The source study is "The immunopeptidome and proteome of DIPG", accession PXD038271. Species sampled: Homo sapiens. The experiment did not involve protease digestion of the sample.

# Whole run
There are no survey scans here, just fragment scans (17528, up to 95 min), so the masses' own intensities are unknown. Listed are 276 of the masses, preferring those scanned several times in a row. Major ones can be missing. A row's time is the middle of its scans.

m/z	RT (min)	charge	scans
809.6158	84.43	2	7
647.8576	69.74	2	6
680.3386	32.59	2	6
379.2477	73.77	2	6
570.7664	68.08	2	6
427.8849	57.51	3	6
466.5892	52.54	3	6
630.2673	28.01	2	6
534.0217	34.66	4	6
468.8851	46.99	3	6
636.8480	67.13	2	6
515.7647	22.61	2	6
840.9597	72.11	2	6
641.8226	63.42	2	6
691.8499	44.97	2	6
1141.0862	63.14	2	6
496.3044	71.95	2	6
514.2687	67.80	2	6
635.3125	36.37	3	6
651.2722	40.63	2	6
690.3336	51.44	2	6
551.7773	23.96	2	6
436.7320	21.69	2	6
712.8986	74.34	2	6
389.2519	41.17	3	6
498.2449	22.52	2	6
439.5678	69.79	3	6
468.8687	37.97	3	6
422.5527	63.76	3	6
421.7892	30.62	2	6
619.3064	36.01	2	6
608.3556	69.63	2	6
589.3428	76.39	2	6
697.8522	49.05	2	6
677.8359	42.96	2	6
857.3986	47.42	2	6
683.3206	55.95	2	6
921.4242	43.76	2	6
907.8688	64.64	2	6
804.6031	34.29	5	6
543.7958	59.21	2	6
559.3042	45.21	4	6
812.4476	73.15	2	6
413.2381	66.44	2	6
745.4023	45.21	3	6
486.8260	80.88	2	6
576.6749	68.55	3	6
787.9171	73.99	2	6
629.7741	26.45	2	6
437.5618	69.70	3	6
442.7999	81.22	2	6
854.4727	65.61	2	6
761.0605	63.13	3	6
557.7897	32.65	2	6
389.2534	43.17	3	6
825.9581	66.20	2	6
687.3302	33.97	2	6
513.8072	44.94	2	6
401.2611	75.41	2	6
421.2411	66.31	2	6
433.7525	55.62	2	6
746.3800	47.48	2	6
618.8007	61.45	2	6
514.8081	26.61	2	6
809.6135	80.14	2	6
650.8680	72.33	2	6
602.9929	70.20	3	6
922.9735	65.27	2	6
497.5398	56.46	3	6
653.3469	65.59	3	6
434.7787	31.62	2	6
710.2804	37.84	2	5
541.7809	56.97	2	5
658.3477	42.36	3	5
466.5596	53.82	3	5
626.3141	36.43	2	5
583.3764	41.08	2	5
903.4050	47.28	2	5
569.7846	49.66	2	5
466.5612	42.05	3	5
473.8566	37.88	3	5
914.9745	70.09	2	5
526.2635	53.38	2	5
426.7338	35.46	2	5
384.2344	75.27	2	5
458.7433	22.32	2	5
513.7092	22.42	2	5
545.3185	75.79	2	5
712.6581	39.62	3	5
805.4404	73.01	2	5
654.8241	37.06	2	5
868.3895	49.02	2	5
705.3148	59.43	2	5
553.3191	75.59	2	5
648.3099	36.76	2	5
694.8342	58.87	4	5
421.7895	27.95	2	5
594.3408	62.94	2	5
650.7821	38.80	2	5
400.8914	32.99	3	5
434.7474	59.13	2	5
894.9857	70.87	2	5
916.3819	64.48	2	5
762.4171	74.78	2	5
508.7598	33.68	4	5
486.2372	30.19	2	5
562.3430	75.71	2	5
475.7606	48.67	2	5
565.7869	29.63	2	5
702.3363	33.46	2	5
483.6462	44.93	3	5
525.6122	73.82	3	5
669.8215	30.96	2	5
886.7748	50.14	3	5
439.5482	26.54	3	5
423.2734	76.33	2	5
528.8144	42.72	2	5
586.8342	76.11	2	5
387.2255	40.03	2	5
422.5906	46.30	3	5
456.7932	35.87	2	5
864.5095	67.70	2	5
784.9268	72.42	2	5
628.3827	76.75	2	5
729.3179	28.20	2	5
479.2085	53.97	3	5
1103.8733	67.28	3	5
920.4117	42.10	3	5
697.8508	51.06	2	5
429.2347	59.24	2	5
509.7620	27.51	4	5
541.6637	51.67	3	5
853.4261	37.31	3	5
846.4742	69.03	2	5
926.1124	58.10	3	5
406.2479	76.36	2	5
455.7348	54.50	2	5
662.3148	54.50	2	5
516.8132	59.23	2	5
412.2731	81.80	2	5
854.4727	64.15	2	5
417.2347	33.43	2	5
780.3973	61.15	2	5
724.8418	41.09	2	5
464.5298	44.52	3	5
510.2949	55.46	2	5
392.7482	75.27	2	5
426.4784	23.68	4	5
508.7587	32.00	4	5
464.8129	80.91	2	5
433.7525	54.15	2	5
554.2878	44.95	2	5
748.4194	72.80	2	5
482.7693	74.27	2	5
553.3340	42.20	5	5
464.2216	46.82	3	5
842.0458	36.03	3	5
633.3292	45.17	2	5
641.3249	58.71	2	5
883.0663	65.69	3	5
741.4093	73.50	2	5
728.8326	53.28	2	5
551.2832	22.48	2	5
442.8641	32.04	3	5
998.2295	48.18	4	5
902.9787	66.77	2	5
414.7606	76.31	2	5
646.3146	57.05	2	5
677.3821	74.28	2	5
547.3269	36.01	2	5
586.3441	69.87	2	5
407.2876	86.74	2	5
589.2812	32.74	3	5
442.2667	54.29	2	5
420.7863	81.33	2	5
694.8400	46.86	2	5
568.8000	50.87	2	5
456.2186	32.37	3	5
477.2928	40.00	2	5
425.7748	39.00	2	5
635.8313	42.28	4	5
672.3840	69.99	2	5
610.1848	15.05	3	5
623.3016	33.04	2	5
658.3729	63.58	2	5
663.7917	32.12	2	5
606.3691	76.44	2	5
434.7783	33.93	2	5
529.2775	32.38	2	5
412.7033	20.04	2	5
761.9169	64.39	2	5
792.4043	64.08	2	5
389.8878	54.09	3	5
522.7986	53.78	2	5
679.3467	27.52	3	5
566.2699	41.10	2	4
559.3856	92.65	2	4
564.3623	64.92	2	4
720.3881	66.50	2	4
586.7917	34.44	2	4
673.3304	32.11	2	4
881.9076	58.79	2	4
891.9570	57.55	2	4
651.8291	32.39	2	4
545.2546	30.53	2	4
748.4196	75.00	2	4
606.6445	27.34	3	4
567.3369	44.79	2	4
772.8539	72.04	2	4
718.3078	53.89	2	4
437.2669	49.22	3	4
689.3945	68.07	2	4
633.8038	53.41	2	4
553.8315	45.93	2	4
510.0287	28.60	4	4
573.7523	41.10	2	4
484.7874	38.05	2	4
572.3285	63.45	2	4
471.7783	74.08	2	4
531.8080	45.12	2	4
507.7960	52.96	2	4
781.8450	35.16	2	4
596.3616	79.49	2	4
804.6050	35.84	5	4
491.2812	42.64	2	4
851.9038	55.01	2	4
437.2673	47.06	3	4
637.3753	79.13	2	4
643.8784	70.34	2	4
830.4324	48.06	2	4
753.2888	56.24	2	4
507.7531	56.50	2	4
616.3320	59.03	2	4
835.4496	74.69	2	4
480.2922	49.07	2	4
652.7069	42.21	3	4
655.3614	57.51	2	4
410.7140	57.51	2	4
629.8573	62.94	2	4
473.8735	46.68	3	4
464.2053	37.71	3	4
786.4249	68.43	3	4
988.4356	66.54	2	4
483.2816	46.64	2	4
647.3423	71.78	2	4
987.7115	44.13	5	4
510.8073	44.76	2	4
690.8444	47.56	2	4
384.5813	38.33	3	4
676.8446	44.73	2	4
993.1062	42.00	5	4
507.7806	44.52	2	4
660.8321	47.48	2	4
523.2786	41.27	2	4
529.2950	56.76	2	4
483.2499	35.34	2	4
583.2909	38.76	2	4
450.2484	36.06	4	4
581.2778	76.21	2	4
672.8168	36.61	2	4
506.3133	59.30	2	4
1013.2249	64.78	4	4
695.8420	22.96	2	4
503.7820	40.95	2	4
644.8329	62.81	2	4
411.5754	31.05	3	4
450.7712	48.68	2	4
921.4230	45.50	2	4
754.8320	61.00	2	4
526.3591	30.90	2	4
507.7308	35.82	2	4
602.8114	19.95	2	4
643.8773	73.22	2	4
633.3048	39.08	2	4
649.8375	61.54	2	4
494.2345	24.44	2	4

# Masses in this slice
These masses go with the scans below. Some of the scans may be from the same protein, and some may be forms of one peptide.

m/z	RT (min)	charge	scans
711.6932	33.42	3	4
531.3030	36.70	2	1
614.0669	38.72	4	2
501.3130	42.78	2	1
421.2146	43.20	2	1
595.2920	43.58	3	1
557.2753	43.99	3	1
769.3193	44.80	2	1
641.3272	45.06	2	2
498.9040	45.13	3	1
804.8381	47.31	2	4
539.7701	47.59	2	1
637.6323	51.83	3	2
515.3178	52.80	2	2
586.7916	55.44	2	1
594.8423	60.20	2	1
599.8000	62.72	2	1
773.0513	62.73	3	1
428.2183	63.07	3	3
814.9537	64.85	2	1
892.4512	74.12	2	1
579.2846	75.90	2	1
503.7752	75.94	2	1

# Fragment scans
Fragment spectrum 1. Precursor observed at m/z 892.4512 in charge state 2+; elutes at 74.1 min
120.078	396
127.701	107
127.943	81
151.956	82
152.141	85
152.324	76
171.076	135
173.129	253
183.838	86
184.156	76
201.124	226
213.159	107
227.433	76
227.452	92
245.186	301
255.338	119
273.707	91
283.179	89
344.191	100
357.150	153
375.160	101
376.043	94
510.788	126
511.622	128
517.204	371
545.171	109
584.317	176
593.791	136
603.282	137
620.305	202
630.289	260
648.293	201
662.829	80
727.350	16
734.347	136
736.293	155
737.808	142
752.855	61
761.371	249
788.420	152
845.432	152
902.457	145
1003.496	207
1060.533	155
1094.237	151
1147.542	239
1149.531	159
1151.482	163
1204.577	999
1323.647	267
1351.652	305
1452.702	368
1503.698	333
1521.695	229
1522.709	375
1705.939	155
Fragment annotation:
y2 +LL: 245.186
b2 +LV: 213.159
b5 +FHS: 584.317
b7 +FG: 788.420
b8 +G: 845.432
b9 +G: 902.457
b10 +T: 1003.496
b11 +G: 1060.533
b12 +S: 1147.542
b13 +G: 1204.577
b14 +F: 1351.652
b15 +T: 1452.702
b13-H2O²⁺: 593.791
b16-H2O: 1521.695
b16-H2O²⁺: 761.371
a14: 1323.647
internal SL-CO: 173.129
internal SL: 201.124
imm. F: 120.078
b16-H2O M+1: 1522.709
Shortlist: {"LVFHSFGGGTGSGFTSLL": "near certain, 99%"}

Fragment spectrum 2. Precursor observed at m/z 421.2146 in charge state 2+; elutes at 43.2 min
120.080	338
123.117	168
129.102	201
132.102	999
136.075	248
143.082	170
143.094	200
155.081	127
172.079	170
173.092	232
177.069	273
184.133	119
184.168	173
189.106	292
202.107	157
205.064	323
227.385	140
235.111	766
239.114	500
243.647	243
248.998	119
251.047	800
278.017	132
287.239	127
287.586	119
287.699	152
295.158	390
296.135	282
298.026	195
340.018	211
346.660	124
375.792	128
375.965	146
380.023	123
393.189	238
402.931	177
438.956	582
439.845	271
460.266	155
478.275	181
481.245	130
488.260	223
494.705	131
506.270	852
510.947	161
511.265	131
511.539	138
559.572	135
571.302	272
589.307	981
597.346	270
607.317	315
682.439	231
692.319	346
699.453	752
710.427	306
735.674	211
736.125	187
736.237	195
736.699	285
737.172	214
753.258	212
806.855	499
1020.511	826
Fragment annotation:
y1 +L: 132.102
y2 +C: 235.111
b2 +HT: 239.114
b3 +G: 296.135
b4 +P: 393.189
b5 +I: 506.270
b6 +T: 607.317
b5-H2O: 488.260
b6-H2O: 589.307
b6-H2O²⁺: 295.158
b7-H2O: 692.319
b7-H2O²⁺: 346.660
a5: 478.275
Shortlist: {"HTGPITCL": "near certain, 99%"}

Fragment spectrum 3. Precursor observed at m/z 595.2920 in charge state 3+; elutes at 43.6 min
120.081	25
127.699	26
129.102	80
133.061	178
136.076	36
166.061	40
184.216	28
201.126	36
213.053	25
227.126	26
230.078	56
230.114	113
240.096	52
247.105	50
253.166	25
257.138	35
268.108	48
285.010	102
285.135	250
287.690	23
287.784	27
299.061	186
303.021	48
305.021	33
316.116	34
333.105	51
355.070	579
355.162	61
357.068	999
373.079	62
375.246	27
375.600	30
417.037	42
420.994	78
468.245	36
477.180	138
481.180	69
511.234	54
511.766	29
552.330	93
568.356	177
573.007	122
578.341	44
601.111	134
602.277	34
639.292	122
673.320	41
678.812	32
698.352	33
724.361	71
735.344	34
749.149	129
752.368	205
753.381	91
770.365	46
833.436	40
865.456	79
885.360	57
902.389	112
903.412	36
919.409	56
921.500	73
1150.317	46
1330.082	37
Fragment annotation:
y1 +N: 133.061
y2 +N: 247.105
y9: 919.409
b2 +FH: 285.135
b4 +PE: 511.234
b5 +Q: 639.292
b6 +L: 752.368
b7 +I: 865.456
b12²⁺: 698.352
y2-NH3: 230.078
y9-NH3: 902.389
b6-NH3: 735.344
a2: 257.138
internal EDA: 316.116
internal PEQ: 355.162
internal PEQL: 468.245
imm. F: 120.081
Shortlist: {"FHPEQLITGKEDAANN": "near certain, 99%"}

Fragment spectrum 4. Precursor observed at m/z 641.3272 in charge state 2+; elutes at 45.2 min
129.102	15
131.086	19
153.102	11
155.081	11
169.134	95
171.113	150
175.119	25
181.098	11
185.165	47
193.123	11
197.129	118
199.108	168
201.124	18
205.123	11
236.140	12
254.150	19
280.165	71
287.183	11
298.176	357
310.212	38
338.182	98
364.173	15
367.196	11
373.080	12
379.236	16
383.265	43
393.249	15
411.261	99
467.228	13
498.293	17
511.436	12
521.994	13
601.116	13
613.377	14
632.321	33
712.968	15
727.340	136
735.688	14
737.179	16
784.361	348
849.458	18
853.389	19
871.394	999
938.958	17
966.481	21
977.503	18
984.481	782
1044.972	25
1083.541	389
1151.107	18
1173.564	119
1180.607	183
Fragment annotation:
y1 +Y-(-0.98): 181.098
y6: 784.361
y7 +S: 871.394
y8 +I: 984.481
y9 +V: 1083.541
b2 +PT: 199.108
b3 +V: 298.176
b4 +I: 411.261
b5 +S: 498.293
y7-H2O: 853.389
y8-H2O: 966.481
b3-H2O: 280.165
b4-H2O: 393.249
a2: 171.113
a4: 383.265
parent-H2O²⁺: 632.321
internal TV: 201.124
Shortlist: {"PTVISM(+15.99)KAQEY-(-0.98)": "very likely, 95%"}

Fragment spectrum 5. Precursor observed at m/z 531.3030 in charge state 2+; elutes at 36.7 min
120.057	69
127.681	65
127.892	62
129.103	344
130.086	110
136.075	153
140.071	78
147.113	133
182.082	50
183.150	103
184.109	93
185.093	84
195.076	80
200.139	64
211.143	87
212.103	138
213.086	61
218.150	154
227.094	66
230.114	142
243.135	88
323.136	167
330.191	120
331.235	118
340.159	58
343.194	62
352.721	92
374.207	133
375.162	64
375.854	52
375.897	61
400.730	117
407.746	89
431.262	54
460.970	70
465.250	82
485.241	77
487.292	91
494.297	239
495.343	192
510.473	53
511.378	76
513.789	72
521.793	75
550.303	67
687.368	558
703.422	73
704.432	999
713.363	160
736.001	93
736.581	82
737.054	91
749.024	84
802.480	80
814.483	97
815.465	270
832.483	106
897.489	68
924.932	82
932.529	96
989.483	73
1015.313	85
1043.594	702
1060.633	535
Fragment annotation:
y1 +K: 147.113
y2 +A: 218.150
y3 +L: 331.235
y4 +Y: 494.297
y6 +PI: 704.432
y6²⁺: 352.721
b2 +QT: 230.114
y1-H2O: 129.103
y1-NH3: 130.086
y2-H2O: 200.139
y7-NH3: 815.465
b2-H2O: 212.103
b2-NH3: 213.086
b3-H2O: 340.159
b5-H2O: 550.303
b6-H2O: 713.363
b8-H2O: 897.489
internal PIY: 374.207
internal PIYL: 487.292
imm. Y: 136.075
Shortlist: {"QTQPIYLAK": "near certain, 99%"}

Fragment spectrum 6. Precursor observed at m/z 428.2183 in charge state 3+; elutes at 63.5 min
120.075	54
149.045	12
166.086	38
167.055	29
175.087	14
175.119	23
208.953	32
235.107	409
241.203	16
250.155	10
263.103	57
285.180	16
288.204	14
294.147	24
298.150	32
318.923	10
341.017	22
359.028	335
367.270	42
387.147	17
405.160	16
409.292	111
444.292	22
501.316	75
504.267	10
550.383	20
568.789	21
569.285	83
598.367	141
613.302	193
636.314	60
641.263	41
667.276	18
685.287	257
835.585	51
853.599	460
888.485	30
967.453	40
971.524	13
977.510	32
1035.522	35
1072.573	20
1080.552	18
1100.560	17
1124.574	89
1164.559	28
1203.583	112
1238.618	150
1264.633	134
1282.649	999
Fragment annotation: no ion series assigned
Shortlist: no confident match

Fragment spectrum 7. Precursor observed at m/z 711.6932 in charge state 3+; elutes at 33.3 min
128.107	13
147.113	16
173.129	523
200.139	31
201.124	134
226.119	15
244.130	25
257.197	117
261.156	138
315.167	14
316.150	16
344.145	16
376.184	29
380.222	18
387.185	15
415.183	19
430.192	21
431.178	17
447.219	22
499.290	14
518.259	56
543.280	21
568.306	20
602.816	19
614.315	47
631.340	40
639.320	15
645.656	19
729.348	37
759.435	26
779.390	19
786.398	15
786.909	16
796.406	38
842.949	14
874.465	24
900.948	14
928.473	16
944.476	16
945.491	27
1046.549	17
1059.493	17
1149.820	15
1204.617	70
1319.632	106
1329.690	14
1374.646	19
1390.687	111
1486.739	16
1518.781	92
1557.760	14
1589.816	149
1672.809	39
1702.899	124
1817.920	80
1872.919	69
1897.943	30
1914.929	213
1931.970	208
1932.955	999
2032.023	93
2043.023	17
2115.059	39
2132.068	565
Fragment annotation:
y1 +K: 147.113
y2 +N: 261.156
y17: 1932.955
b2 +SL: 201.124
b3 +N: 315.167
b4 +D: 430.192
b5 +L: 543.280
b12: 1329.690
b17: 1872.919
y2-NH3: 244.130
y16-H2O²⁺: 900.948
y17-H2O: 1914.929
a2: 173.129
Shortlist: {"SLNDLVKNEKMGTAENQNK": "very likely, 90%"}

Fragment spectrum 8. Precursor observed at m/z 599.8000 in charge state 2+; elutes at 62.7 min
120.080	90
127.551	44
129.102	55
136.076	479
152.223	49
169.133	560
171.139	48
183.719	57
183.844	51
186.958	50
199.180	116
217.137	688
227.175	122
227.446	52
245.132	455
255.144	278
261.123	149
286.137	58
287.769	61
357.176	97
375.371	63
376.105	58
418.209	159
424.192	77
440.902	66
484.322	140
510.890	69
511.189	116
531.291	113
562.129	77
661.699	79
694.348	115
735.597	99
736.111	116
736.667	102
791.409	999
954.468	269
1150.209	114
Fragment annotation:
y2 +HV: 255.144
y3 +Y: 418.209
y4 +I: 531.291
y5 +Y: 694.348
y6 +P: 791.409
y7 +Y: 954.468
b2 +LM: 245.132
a2: 217.137
internal YP: 261.123
imm. Y: 136.076
Shortlist: {"LMYPYIYHV": "near certain, 99%"}

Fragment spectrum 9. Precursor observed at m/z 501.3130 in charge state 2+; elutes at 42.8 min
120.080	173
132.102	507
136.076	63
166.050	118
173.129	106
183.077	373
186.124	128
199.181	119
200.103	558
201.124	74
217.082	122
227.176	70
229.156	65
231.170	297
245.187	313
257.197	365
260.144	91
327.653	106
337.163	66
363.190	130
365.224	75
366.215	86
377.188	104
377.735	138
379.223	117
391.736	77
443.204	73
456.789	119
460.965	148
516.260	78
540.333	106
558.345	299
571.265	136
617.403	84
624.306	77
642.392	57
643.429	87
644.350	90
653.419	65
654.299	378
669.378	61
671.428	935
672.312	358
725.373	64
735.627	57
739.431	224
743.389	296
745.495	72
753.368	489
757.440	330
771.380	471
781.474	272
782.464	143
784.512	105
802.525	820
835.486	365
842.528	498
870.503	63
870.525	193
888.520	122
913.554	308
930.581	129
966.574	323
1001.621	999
Fragment annotation:
y1 +I: 132.102
y2 +L: 245.187
y5 +MKL: 617.403
y6 +K: 745.495
y7 +G: 802.525
y8 +Q: 930.581
b2 +AQ: 200.103
b5 +GKM: 516.260
b6 +K: 644.350
b7 +L: 757.440
b7²⁺: 379.223
b8 +L: 870.525
y2-H2O: 227.176
y8-NH3: 913.554
b2-NH3: 183.077
b7-H2O: 739.431
a8: 842.528
parent: 1001.621
Shortlist: {"AQGKMKLLI": "near certain, 99%"}

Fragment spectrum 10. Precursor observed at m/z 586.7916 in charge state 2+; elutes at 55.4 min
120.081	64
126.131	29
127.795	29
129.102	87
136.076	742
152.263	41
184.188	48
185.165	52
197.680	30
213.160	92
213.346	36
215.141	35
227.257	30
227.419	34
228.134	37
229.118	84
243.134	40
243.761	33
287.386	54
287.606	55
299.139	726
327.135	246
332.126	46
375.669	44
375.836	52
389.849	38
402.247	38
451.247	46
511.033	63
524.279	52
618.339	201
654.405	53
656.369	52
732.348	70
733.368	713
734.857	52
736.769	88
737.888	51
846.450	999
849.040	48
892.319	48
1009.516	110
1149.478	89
Fragment annotation:
y3 +RQV: 402.247
y5 +CI: 618.339
y6 +D: 733.368
y7 +I: 846.450
y8 +Y: 1009.516
b2 +YY: 327.135
y2-H2O: 228.134
y2-NH3: 229.118
a2: 299.139
internal IDC: 332.126
imm. Y: 136.076
Shortlist: {"YYIDCIRQV": "near certain, 99%"}

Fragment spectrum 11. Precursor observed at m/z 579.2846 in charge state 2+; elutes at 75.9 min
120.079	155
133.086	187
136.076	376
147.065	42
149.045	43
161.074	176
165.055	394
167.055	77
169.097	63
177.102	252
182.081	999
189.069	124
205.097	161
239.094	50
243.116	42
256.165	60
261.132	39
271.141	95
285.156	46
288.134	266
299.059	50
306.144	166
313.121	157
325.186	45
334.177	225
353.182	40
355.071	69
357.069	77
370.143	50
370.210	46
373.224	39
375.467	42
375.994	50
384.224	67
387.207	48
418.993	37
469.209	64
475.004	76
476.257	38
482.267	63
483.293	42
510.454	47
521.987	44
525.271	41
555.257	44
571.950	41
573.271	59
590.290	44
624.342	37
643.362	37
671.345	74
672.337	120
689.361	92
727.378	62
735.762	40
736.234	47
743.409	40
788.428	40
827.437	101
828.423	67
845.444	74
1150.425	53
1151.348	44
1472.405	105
Fragment annotation:
y1 +Y: 182.081
y2 +M: 313.121
y3 +G: 370.143
y4 +V: 469.209
b2 +GF: 205.097
b3 +T: 306.144
b5 +LG: 476.257
b6 +N: 590.290
b7 +V: 689.361
b8 +V: 788.428
b9 +G: 845.444
b3-H2O: 288.134
b6-NH3: 573.271
b7-H2O: 671.345
b7-NH3: 672.337
b9-H2O: 827.437
b9-NH3: 828.423
a2: 177.102
internal GM-CO: 161.074
internal GM: 189.069
internal VVG: 256.165
internal GNV: 271.141
internal LGN: 285.156
internal GNVV: 370.210
internal LGNV: 384.224
internal VVGM: 387.207
imm. F: 120.079
imm. Y: 136.076
Shortlist: {"GFTLGNVVGMY": "near certain, 99%"}

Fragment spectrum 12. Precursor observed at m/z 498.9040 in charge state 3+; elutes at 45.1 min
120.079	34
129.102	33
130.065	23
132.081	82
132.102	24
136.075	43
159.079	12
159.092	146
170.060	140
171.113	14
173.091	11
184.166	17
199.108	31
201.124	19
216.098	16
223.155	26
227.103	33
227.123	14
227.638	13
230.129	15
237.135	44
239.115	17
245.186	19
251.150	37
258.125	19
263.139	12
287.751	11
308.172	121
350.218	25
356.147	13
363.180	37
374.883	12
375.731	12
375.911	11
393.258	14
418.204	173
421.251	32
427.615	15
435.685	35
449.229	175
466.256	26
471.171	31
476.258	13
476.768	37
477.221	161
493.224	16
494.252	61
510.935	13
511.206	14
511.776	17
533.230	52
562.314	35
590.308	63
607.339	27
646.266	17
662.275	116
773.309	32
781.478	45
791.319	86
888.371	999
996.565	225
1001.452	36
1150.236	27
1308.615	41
Fragment annotation:
y3 +QRD: 418.204
y4 +D: 533.230
y5 +E: 662.275
y6 +E: 791.319
y7 +P: 888.371
y8 +I: 1001.452
y11 +AVH: 1308.615
b2 +WA: 258.125
b4 +VH: 494.252
b5 +I: 607.339
y6-H2O: 773.309
y7-H2O²⁺: 435.685
a2: 230.129
a4: 466.256
parent-NH3³⁺: 493.224
internal AV: 171.113
internal PE-CO: 199.108
internal HI-CO: 223.155
internal PE: 227.103
internal VH: 237.135
internal HI: 251.150
internal AVH: 308.172
internal VHI: 350.218
internal PEE: 356.147
internal PEED: 471.171
imm. W: 159.092
Shortlist: {"WAVHIPEEDQRD": "near certain, 99%"}

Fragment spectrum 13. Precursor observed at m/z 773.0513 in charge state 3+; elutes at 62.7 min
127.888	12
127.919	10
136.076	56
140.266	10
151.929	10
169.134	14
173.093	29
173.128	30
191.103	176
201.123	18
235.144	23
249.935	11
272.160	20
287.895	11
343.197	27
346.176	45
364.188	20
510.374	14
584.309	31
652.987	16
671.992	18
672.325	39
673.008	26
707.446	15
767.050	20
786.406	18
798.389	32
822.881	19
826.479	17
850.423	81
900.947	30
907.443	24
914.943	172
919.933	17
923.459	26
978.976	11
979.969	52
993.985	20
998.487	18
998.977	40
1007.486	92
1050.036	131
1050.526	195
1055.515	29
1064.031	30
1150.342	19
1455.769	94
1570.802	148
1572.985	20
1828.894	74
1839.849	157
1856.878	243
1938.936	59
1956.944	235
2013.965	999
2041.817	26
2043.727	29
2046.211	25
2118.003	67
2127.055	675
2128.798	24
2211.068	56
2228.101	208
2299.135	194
Fragment annotation:
y2 +TA: 191.103
b12: 1455.769
b13 +D: 1570.802
b14²⁺ +E: 850.423
b15 +E: 1828.894
b15²⁺: 914.943
b16 +Q: 1956.944
b16²⁺: 978.976
b17 +G: 2013.965
b17²⁺: 1007.486
b18 +L: 2127.055
b18²⁺: 1064.031
b19 +T: 2228.101
y2-H2O: 173.093
y4-H2O: 343.197
b16-H2O: 1938.936
b17-H2O²⁺: 998.487
b17-NH3²⁺: 998.977
b18-NH3²⁺: 1055.515
b19-NH3: 2211.068
parent-H2O³⁺: 767.050
internal LS-CO: 173.128
internal LS: 201.123
internal GLT: 272.160
Shortlist: {"(+42.01)-MEKLRRVLSGQDDEEQGLTA": "very likely, 90%"}

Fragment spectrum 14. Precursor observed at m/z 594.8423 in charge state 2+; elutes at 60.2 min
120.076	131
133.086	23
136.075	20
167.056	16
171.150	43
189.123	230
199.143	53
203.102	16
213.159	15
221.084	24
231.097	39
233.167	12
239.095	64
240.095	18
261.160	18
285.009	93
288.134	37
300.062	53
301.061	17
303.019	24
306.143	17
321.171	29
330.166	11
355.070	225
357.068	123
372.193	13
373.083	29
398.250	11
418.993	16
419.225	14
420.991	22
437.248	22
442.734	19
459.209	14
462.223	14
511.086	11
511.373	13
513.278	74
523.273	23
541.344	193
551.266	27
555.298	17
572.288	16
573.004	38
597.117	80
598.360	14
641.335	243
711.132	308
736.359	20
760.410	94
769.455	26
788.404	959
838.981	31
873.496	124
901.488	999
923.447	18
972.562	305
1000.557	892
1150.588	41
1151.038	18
Fragment annotation:
y2 +VA: 189.123
b3 +RQI: 398.250
b4 +D: 513.278
b5 +Q: 641.335
b5²⁺: 321.171
b6 +F: 788.404
b7 +L: 901.488
b8 +V: 1000.557
b7-NH3²⁺: 442.734
a6: 760.410
a7: 873.496
a8: 972.562
internal VV-CO: 171.150
internal VV: 199.143
internal LV: 213.159
internal FL-CO: 233.167
internal FL: 261.160
Shortlist: {"RQIDQFLVVA": "near certain, 99%"}

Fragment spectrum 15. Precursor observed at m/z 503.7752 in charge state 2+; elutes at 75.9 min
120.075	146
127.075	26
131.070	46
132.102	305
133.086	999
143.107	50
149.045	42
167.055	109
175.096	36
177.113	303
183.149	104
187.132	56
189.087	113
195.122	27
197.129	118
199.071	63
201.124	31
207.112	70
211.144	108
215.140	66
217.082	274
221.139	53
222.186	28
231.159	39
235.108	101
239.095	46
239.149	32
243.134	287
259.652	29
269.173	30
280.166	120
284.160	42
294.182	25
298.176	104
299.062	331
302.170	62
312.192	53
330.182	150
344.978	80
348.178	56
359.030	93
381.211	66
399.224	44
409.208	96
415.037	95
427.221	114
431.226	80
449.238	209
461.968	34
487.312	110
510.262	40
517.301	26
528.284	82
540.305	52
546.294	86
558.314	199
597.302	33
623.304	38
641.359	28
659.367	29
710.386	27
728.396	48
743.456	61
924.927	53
Fragment annotation:
y1 +L: 132.102
y3 +SE: 348.178
y5 +PL: 558.314
b2 +FS: 235.108
b4 +IT: 449.238
b5 +P: 546.294
b6 +L: 659.367
y2-H2O: 243.134
y5-H2O: 540.305
b3-H2O: 330.182
b4-H2O: 431.226
b5-H2O: 528.284
b6-H2O: 641.359
b7-H2O: 728.396
a2: 207.112
internal PLS-H2O: 280.166
internal SIT-H2O: 284.160
internal ITP-H2O: 294.182
internal PLS: 298.176
internal SIT: 302.170
internal ITP: 312.192
internal SITP: 399.224
internal PLSE: 427.221
Shortlist: {"FSITPLSEL": "near certain, 98%"}

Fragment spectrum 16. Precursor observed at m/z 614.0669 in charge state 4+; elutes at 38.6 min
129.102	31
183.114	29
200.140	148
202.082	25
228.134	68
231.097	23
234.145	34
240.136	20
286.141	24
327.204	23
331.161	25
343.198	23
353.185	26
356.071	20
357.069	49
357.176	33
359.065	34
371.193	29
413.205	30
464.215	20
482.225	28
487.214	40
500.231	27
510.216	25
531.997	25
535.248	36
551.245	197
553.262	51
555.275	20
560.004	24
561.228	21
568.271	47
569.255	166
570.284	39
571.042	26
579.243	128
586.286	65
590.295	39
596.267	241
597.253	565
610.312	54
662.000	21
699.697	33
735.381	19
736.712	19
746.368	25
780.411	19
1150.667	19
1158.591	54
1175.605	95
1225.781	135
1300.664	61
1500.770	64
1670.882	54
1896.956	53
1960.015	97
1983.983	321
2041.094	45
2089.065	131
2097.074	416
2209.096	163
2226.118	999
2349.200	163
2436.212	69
Fragment annotation:
y10²⁺: 555.275
y11³⁺ +Q: 413.205
y15³⁺: 590.295
y16 +K: 1896.956
y17 +S: 1983.983
y17³⁺: 662.000
y18 +L: 2097.074
y18³⁺: 699.697
y19 +E: 2226.118
y20³⁺ +L: 780.411
b2 +NL: 228.134
b3 +E: 357.176
b6²⁺ +LSK: 343.198
y19-NH3: 2209.096
a2: 200.140
Shortlist: {"NLELSKFRMPQPSSGRESPRH": "very likely, 90%"}

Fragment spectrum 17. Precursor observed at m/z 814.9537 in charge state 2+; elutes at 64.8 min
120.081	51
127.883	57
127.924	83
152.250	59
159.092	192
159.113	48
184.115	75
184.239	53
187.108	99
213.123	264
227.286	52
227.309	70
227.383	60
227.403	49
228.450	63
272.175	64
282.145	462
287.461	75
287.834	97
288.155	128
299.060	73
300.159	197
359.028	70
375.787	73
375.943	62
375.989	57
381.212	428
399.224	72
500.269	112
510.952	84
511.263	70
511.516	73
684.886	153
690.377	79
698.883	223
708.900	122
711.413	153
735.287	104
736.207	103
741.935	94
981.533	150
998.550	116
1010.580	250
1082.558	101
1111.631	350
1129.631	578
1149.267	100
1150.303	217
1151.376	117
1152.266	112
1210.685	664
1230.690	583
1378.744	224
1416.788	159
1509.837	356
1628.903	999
Fragment annotation:
y9: 1129.631
y10 +T: 1230.690
y12 +SV: 1416.788
y12²⁺: 708.900
b2 +(+42.01)-AV: 213.123
b3 +S: 300.159
b4 +V: 399.224
b5 +T: 500.269
b9: 981.533
b11 +TK: 1210.685
b12²⁺ +W: 698.883
b13 +L: 1509.837
y9-H2O: 1111.631
b3-H2O: 282.145
b4-H2O: 381.212
b12-H2O: 1378.744
b12-NH3²⁺: 690.377
parent: 1628.903
internal VS-CO: 159.113
internal VS: 187.108
internal SVT: 288.155
internal PIRDTK: 711.413
imm. W: 159.092
Shortlist: {"(+42.01)-AVSVTPIRDTKWLT": "near certain, 99%"}

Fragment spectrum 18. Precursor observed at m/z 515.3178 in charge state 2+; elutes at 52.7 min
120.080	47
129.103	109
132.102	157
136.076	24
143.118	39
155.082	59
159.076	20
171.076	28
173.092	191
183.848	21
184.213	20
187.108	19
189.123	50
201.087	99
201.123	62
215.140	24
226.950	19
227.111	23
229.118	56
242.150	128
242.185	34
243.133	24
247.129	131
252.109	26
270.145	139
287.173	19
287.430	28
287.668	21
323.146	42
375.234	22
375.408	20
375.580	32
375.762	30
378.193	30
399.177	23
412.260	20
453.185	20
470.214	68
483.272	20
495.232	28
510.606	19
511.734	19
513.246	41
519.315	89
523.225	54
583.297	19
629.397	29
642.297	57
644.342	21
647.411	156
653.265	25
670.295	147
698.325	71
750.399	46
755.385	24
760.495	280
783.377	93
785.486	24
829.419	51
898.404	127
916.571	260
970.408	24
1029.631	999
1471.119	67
Fragment annotation:
y1 +L: 132.102
y2 +G: 189.123
y5 +KTT: 519.315
y6 +K: 647.411
y7 +L: 760.495
y9 +GV: 916.571
b2 +(+42.01)-AG: 171.076
b3 +V: 270.145
y6-H2O: 629.397
b8-H2O²⁺: 412.260
a3: 242.150
parent: 1029.631
Shortlist: {"(+42.01)-AGVLKKTTGL": "near certain, 99%"}

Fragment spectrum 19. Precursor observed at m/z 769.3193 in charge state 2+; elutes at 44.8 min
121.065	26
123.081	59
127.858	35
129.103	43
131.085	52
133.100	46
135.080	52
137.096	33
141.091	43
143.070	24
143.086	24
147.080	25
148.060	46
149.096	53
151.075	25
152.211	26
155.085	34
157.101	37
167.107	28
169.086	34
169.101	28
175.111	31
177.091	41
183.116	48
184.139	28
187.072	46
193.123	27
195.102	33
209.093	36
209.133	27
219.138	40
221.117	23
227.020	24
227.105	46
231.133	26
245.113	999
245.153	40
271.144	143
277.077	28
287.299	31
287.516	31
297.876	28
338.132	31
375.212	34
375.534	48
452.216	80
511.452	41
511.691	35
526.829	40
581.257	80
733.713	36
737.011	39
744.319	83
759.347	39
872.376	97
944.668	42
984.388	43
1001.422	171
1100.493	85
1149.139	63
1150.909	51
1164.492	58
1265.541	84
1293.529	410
Fragment annotation:
y1 +E: 148.060
y2 +P: 245.113
b4: 452.216
b5 +E: 581.257
b6 +Y: 744.319
b7 +Q: 872.376
b8 +E: 1001.422
b9 +Y: 1164.492
b10 +E: 1293.529
y2-H2O: 227.105
b8-NH3: 984.388
a10: 1265.541
Shortlist: {"PPQEEYQEYEPE": "near certain, 99%"}

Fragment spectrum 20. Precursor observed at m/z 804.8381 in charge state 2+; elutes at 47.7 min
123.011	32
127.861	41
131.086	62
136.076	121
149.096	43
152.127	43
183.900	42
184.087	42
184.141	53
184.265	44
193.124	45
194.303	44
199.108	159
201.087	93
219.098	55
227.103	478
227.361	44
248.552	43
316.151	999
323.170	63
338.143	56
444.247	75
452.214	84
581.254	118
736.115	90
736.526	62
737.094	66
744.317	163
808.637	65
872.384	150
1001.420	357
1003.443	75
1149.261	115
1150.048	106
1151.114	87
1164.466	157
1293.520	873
Compared with scan 19, the neutral mass is about 71.04 Da heavier. The peaks in common include scan 19's b4, b5, b6, b7, b8, b9 and b10. Shifted by that mass: scan 19's y1 to 219.098 (y2 here), y2 to 316.151 (y3 here).
Fragment annotation:
y2 +EA: 219.098
y3 +P: 316.151
b3 +PPQ: 323.170
b4 +E: 452.214
b5 +E: 581.254
b6 +Y: 744.317
b7 +Q: 872.384
b8 +E: 1001.420
b9 +Y: 1164.466
b10 +E: 1293.520
y2-H2O: 201.087
internal EP-CO: 199.108
internal EP: 227.103
imm. Y: 136.076
Shortlist: {"PPQEEYQEYEPEA": "near certain, 99%"}

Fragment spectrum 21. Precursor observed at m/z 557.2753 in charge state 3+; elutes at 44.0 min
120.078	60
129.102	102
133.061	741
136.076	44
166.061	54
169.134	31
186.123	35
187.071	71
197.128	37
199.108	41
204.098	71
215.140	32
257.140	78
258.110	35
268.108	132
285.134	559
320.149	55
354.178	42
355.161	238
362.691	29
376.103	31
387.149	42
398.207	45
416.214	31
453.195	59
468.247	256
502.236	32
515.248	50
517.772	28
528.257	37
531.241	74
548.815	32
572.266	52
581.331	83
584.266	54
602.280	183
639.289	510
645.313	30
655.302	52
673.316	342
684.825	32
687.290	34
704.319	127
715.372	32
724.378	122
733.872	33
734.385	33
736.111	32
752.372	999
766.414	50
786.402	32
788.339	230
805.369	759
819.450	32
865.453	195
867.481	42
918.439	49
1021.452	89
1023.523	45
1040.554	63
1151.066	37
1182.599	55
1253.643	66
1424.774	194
Relative to scan 3, this peptide measures about 114.05 Da lighter. Shared peaks include that scan's b2, b5, b6, b7 and y1. Moved by the same mass: that scan's y9 to 805.369 (y8 here).
Fragment annotation:
y1 +N: 133.061
y2 +A: 204.098
y7: 704.319
y8 +T: 805.369
b2 +FH: 285.134
b5 +PEQ: 639.289
b5²⁺: 320.149
b6 +L: 752.372
b7 +I: 865.453
b9 +TG: 1023.523
b13²⁺: 733.872
y2-NH3: 187.071
y3-NH3: 258.110
y7-NH3: 687.290
y8-NH3: 788.339
a2: 257.140
a6: 724.378
internal GK: 186.123
internal IT-H2O: 197.128
internal IT: 215.140
internal PEQ: 355.161
internal EDAA: 387.149
internal TGKE: 416.214
internal PEQL: 468.247
internal PEQLI: 581.331
imm. F: 120.078
Shortlist: {"FHPEQLITGKEDAAN": "near certain, 99%"}

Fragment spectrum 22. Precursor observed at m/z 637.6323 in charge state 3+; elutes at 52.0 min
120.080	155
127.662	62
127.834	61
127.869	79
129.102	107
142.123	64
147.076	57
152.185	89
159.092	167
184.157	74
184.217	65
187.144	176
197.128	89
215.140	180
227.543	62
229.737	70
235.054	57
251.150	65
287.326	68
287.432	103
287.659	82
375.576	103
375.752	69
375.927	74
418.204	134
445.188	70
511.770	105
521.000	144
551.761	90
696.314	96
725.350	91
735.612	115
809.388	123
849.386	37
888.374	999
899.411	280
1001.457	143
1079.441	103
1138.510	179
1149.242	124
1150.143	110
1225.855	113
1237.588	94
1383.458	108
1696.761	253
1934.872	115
Compared with scan 12, this peptide measures about 416.18 Da heavier. Shared peaks include that scan's y3, y7 and y8.
Fragment annotation:
y3 +QRD: 418.204
y7: 888.374
y8 +I: 1001.457
y9 +H: 1138.510
y10 +V: 1237.588
y14: 1696.761
y15²⁺ +T: 899.411
b2 +LT: 215.140
b2-H2O: 197.128
a2: 187.144
internal HI: 251.150
imm. W: 159.092
Shortlist: {"LTSDWAVHIPEEDQRD": "very likely, 90%"}

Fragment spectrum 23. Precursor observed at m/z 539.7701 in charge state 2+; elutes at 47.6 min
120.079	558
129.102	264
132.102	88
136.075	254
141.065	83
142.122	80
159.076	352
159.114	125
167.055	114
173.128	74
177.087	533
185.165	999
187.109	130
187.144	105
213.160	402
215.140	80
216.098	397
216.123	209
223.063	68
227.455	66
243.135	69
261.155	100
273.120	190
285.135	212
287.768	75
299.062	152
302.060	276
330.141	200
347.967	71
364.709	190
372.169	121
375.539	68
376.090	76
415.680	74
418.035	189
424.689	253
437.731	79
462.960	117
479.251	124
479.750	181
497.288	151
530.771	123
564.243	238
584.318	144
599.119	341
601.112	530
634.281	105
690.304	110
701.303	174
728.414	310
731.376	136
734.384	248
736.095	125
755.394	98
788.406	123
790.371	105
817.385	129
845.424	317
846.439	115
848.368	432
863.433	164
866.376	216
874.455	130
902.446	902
Against scan 1, this peptide measures about 705.36 Da lighter. The peaks in common include that scan's b2, b5, b7, b8 and b9.
Fragment annotation:
y2 +TG: 177.087
y9: 866.376
b2 +LV: 213.160
b4 +FH: 497.288
b5 +S: 584.318
b6 +F: 731.376
b7 +G: 788.406
b8 +G: 845.424
b9 +G: 902.446
y2-H2O: 159.076
y3-H2O: 216.098
y4-H2O: 273.120
y5-H2O: 330.141
y7-H2O: 564.243
y8-H2O: 701.303
y9-H2O: 848.368
y9-H2O²⁺: 424.689
a2: 185.165
a9: 874.455
parent-H2O²⁺: 530.771
internal FH: 285.135
imm. F: 120.079
Shortlist: {"LVFHSFGGGTG": "very likely, 95%"}

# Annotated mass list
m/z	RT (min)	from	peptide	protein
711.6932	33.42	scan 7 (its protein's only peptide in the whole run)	SLNDLVKNEKMGTAENQNK	CWF19L2 (rests on one peptide)
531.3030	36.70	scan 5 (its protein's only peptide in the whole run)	QTQPIYLAK	IQGAP3 (rests on one peptide)
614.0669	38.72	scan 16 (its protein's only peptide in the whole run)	NLELSKFRMPQPSSGRESPRH	NDUFV3 (rests on one peptide)
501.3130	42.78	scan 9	AQGKMKLLI	CENPF
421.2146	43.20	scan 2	HTGPITCL	WDR82
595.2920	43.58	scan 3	FHPEQLITGKEDAANN	TUBA1A (or a close relative)
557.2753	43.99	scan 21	FHPEQLITGKEDAAN	TUBA1A (or a close relative)
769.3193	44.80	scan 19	PPQEEYQEYEPE	SNCB
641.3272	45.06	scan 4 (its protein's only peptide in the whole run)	PTVISM(+15.99)KAQEY-(-0.98)	SETX (rests on one peptide)
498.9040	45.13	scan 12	WAVHIPEEDQRD	CXorf38
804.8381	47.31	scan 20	PPQEEYQEYEPEA	SNCB
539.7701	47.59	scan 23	LVFHSFGGGTG	TUBA1A (or a close relative)
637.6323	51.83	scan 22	LTSDWAVHIPEEDQRD	CXorf38
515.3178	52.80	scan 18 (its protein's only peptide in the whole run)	(+42.01)-AGVLKKTTGL	NDUFA5 (rests on one peptide)
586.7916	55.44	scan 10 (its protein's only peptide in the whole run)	YYIDCIRQV	FASN (rests on one peptide)
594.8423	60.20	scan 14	RQIDQFLVVA	MTA2 (or a close relative)
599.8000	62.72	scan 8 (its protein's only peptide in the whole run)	LMYPYIYHV	FAM120C (rests on one peptide)
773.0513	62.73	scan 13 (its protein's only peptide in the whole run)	(+42.01)-MEKLRRVLSGQDDEEQGLTA	SFT2D1 (rests on one peptide)
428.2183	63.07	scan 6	unknown	-
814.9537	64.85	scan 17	(+42.01)-AVSVTPIRDTKWLT	MBNL1
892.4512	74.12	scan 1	LVFHSFGGGTGSGFTSLL	TUBA1A (or a close relative)
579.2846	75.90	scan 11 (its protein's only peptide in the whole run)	GFTLGNVVGMY	STMP1 (rests on one peptide)
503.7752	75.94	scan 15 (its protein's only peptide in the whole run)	FSITPLSEL	NCAPG (rests on one peptide)

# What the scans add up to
- Scans 1, 3, 21 and 23: 4 peptides of Tubulin alpha-1A chain (TUBA1A, Q71U36). These scans cover residues 87-102 and 136-153 of its 451 residues. Each could also come from a close relative.
- Scans 12 and 22: 2 peptides of Uncharacterized protein CXorf38 (CXorf38, Q8TB03). These scans cover residues 209-224 of its 319 residues.
- Scans 19 and 20: 2 peptides of Beta-synuclein (SNCB, Q16143). These scans cover residues 122-134 of its 134 residues.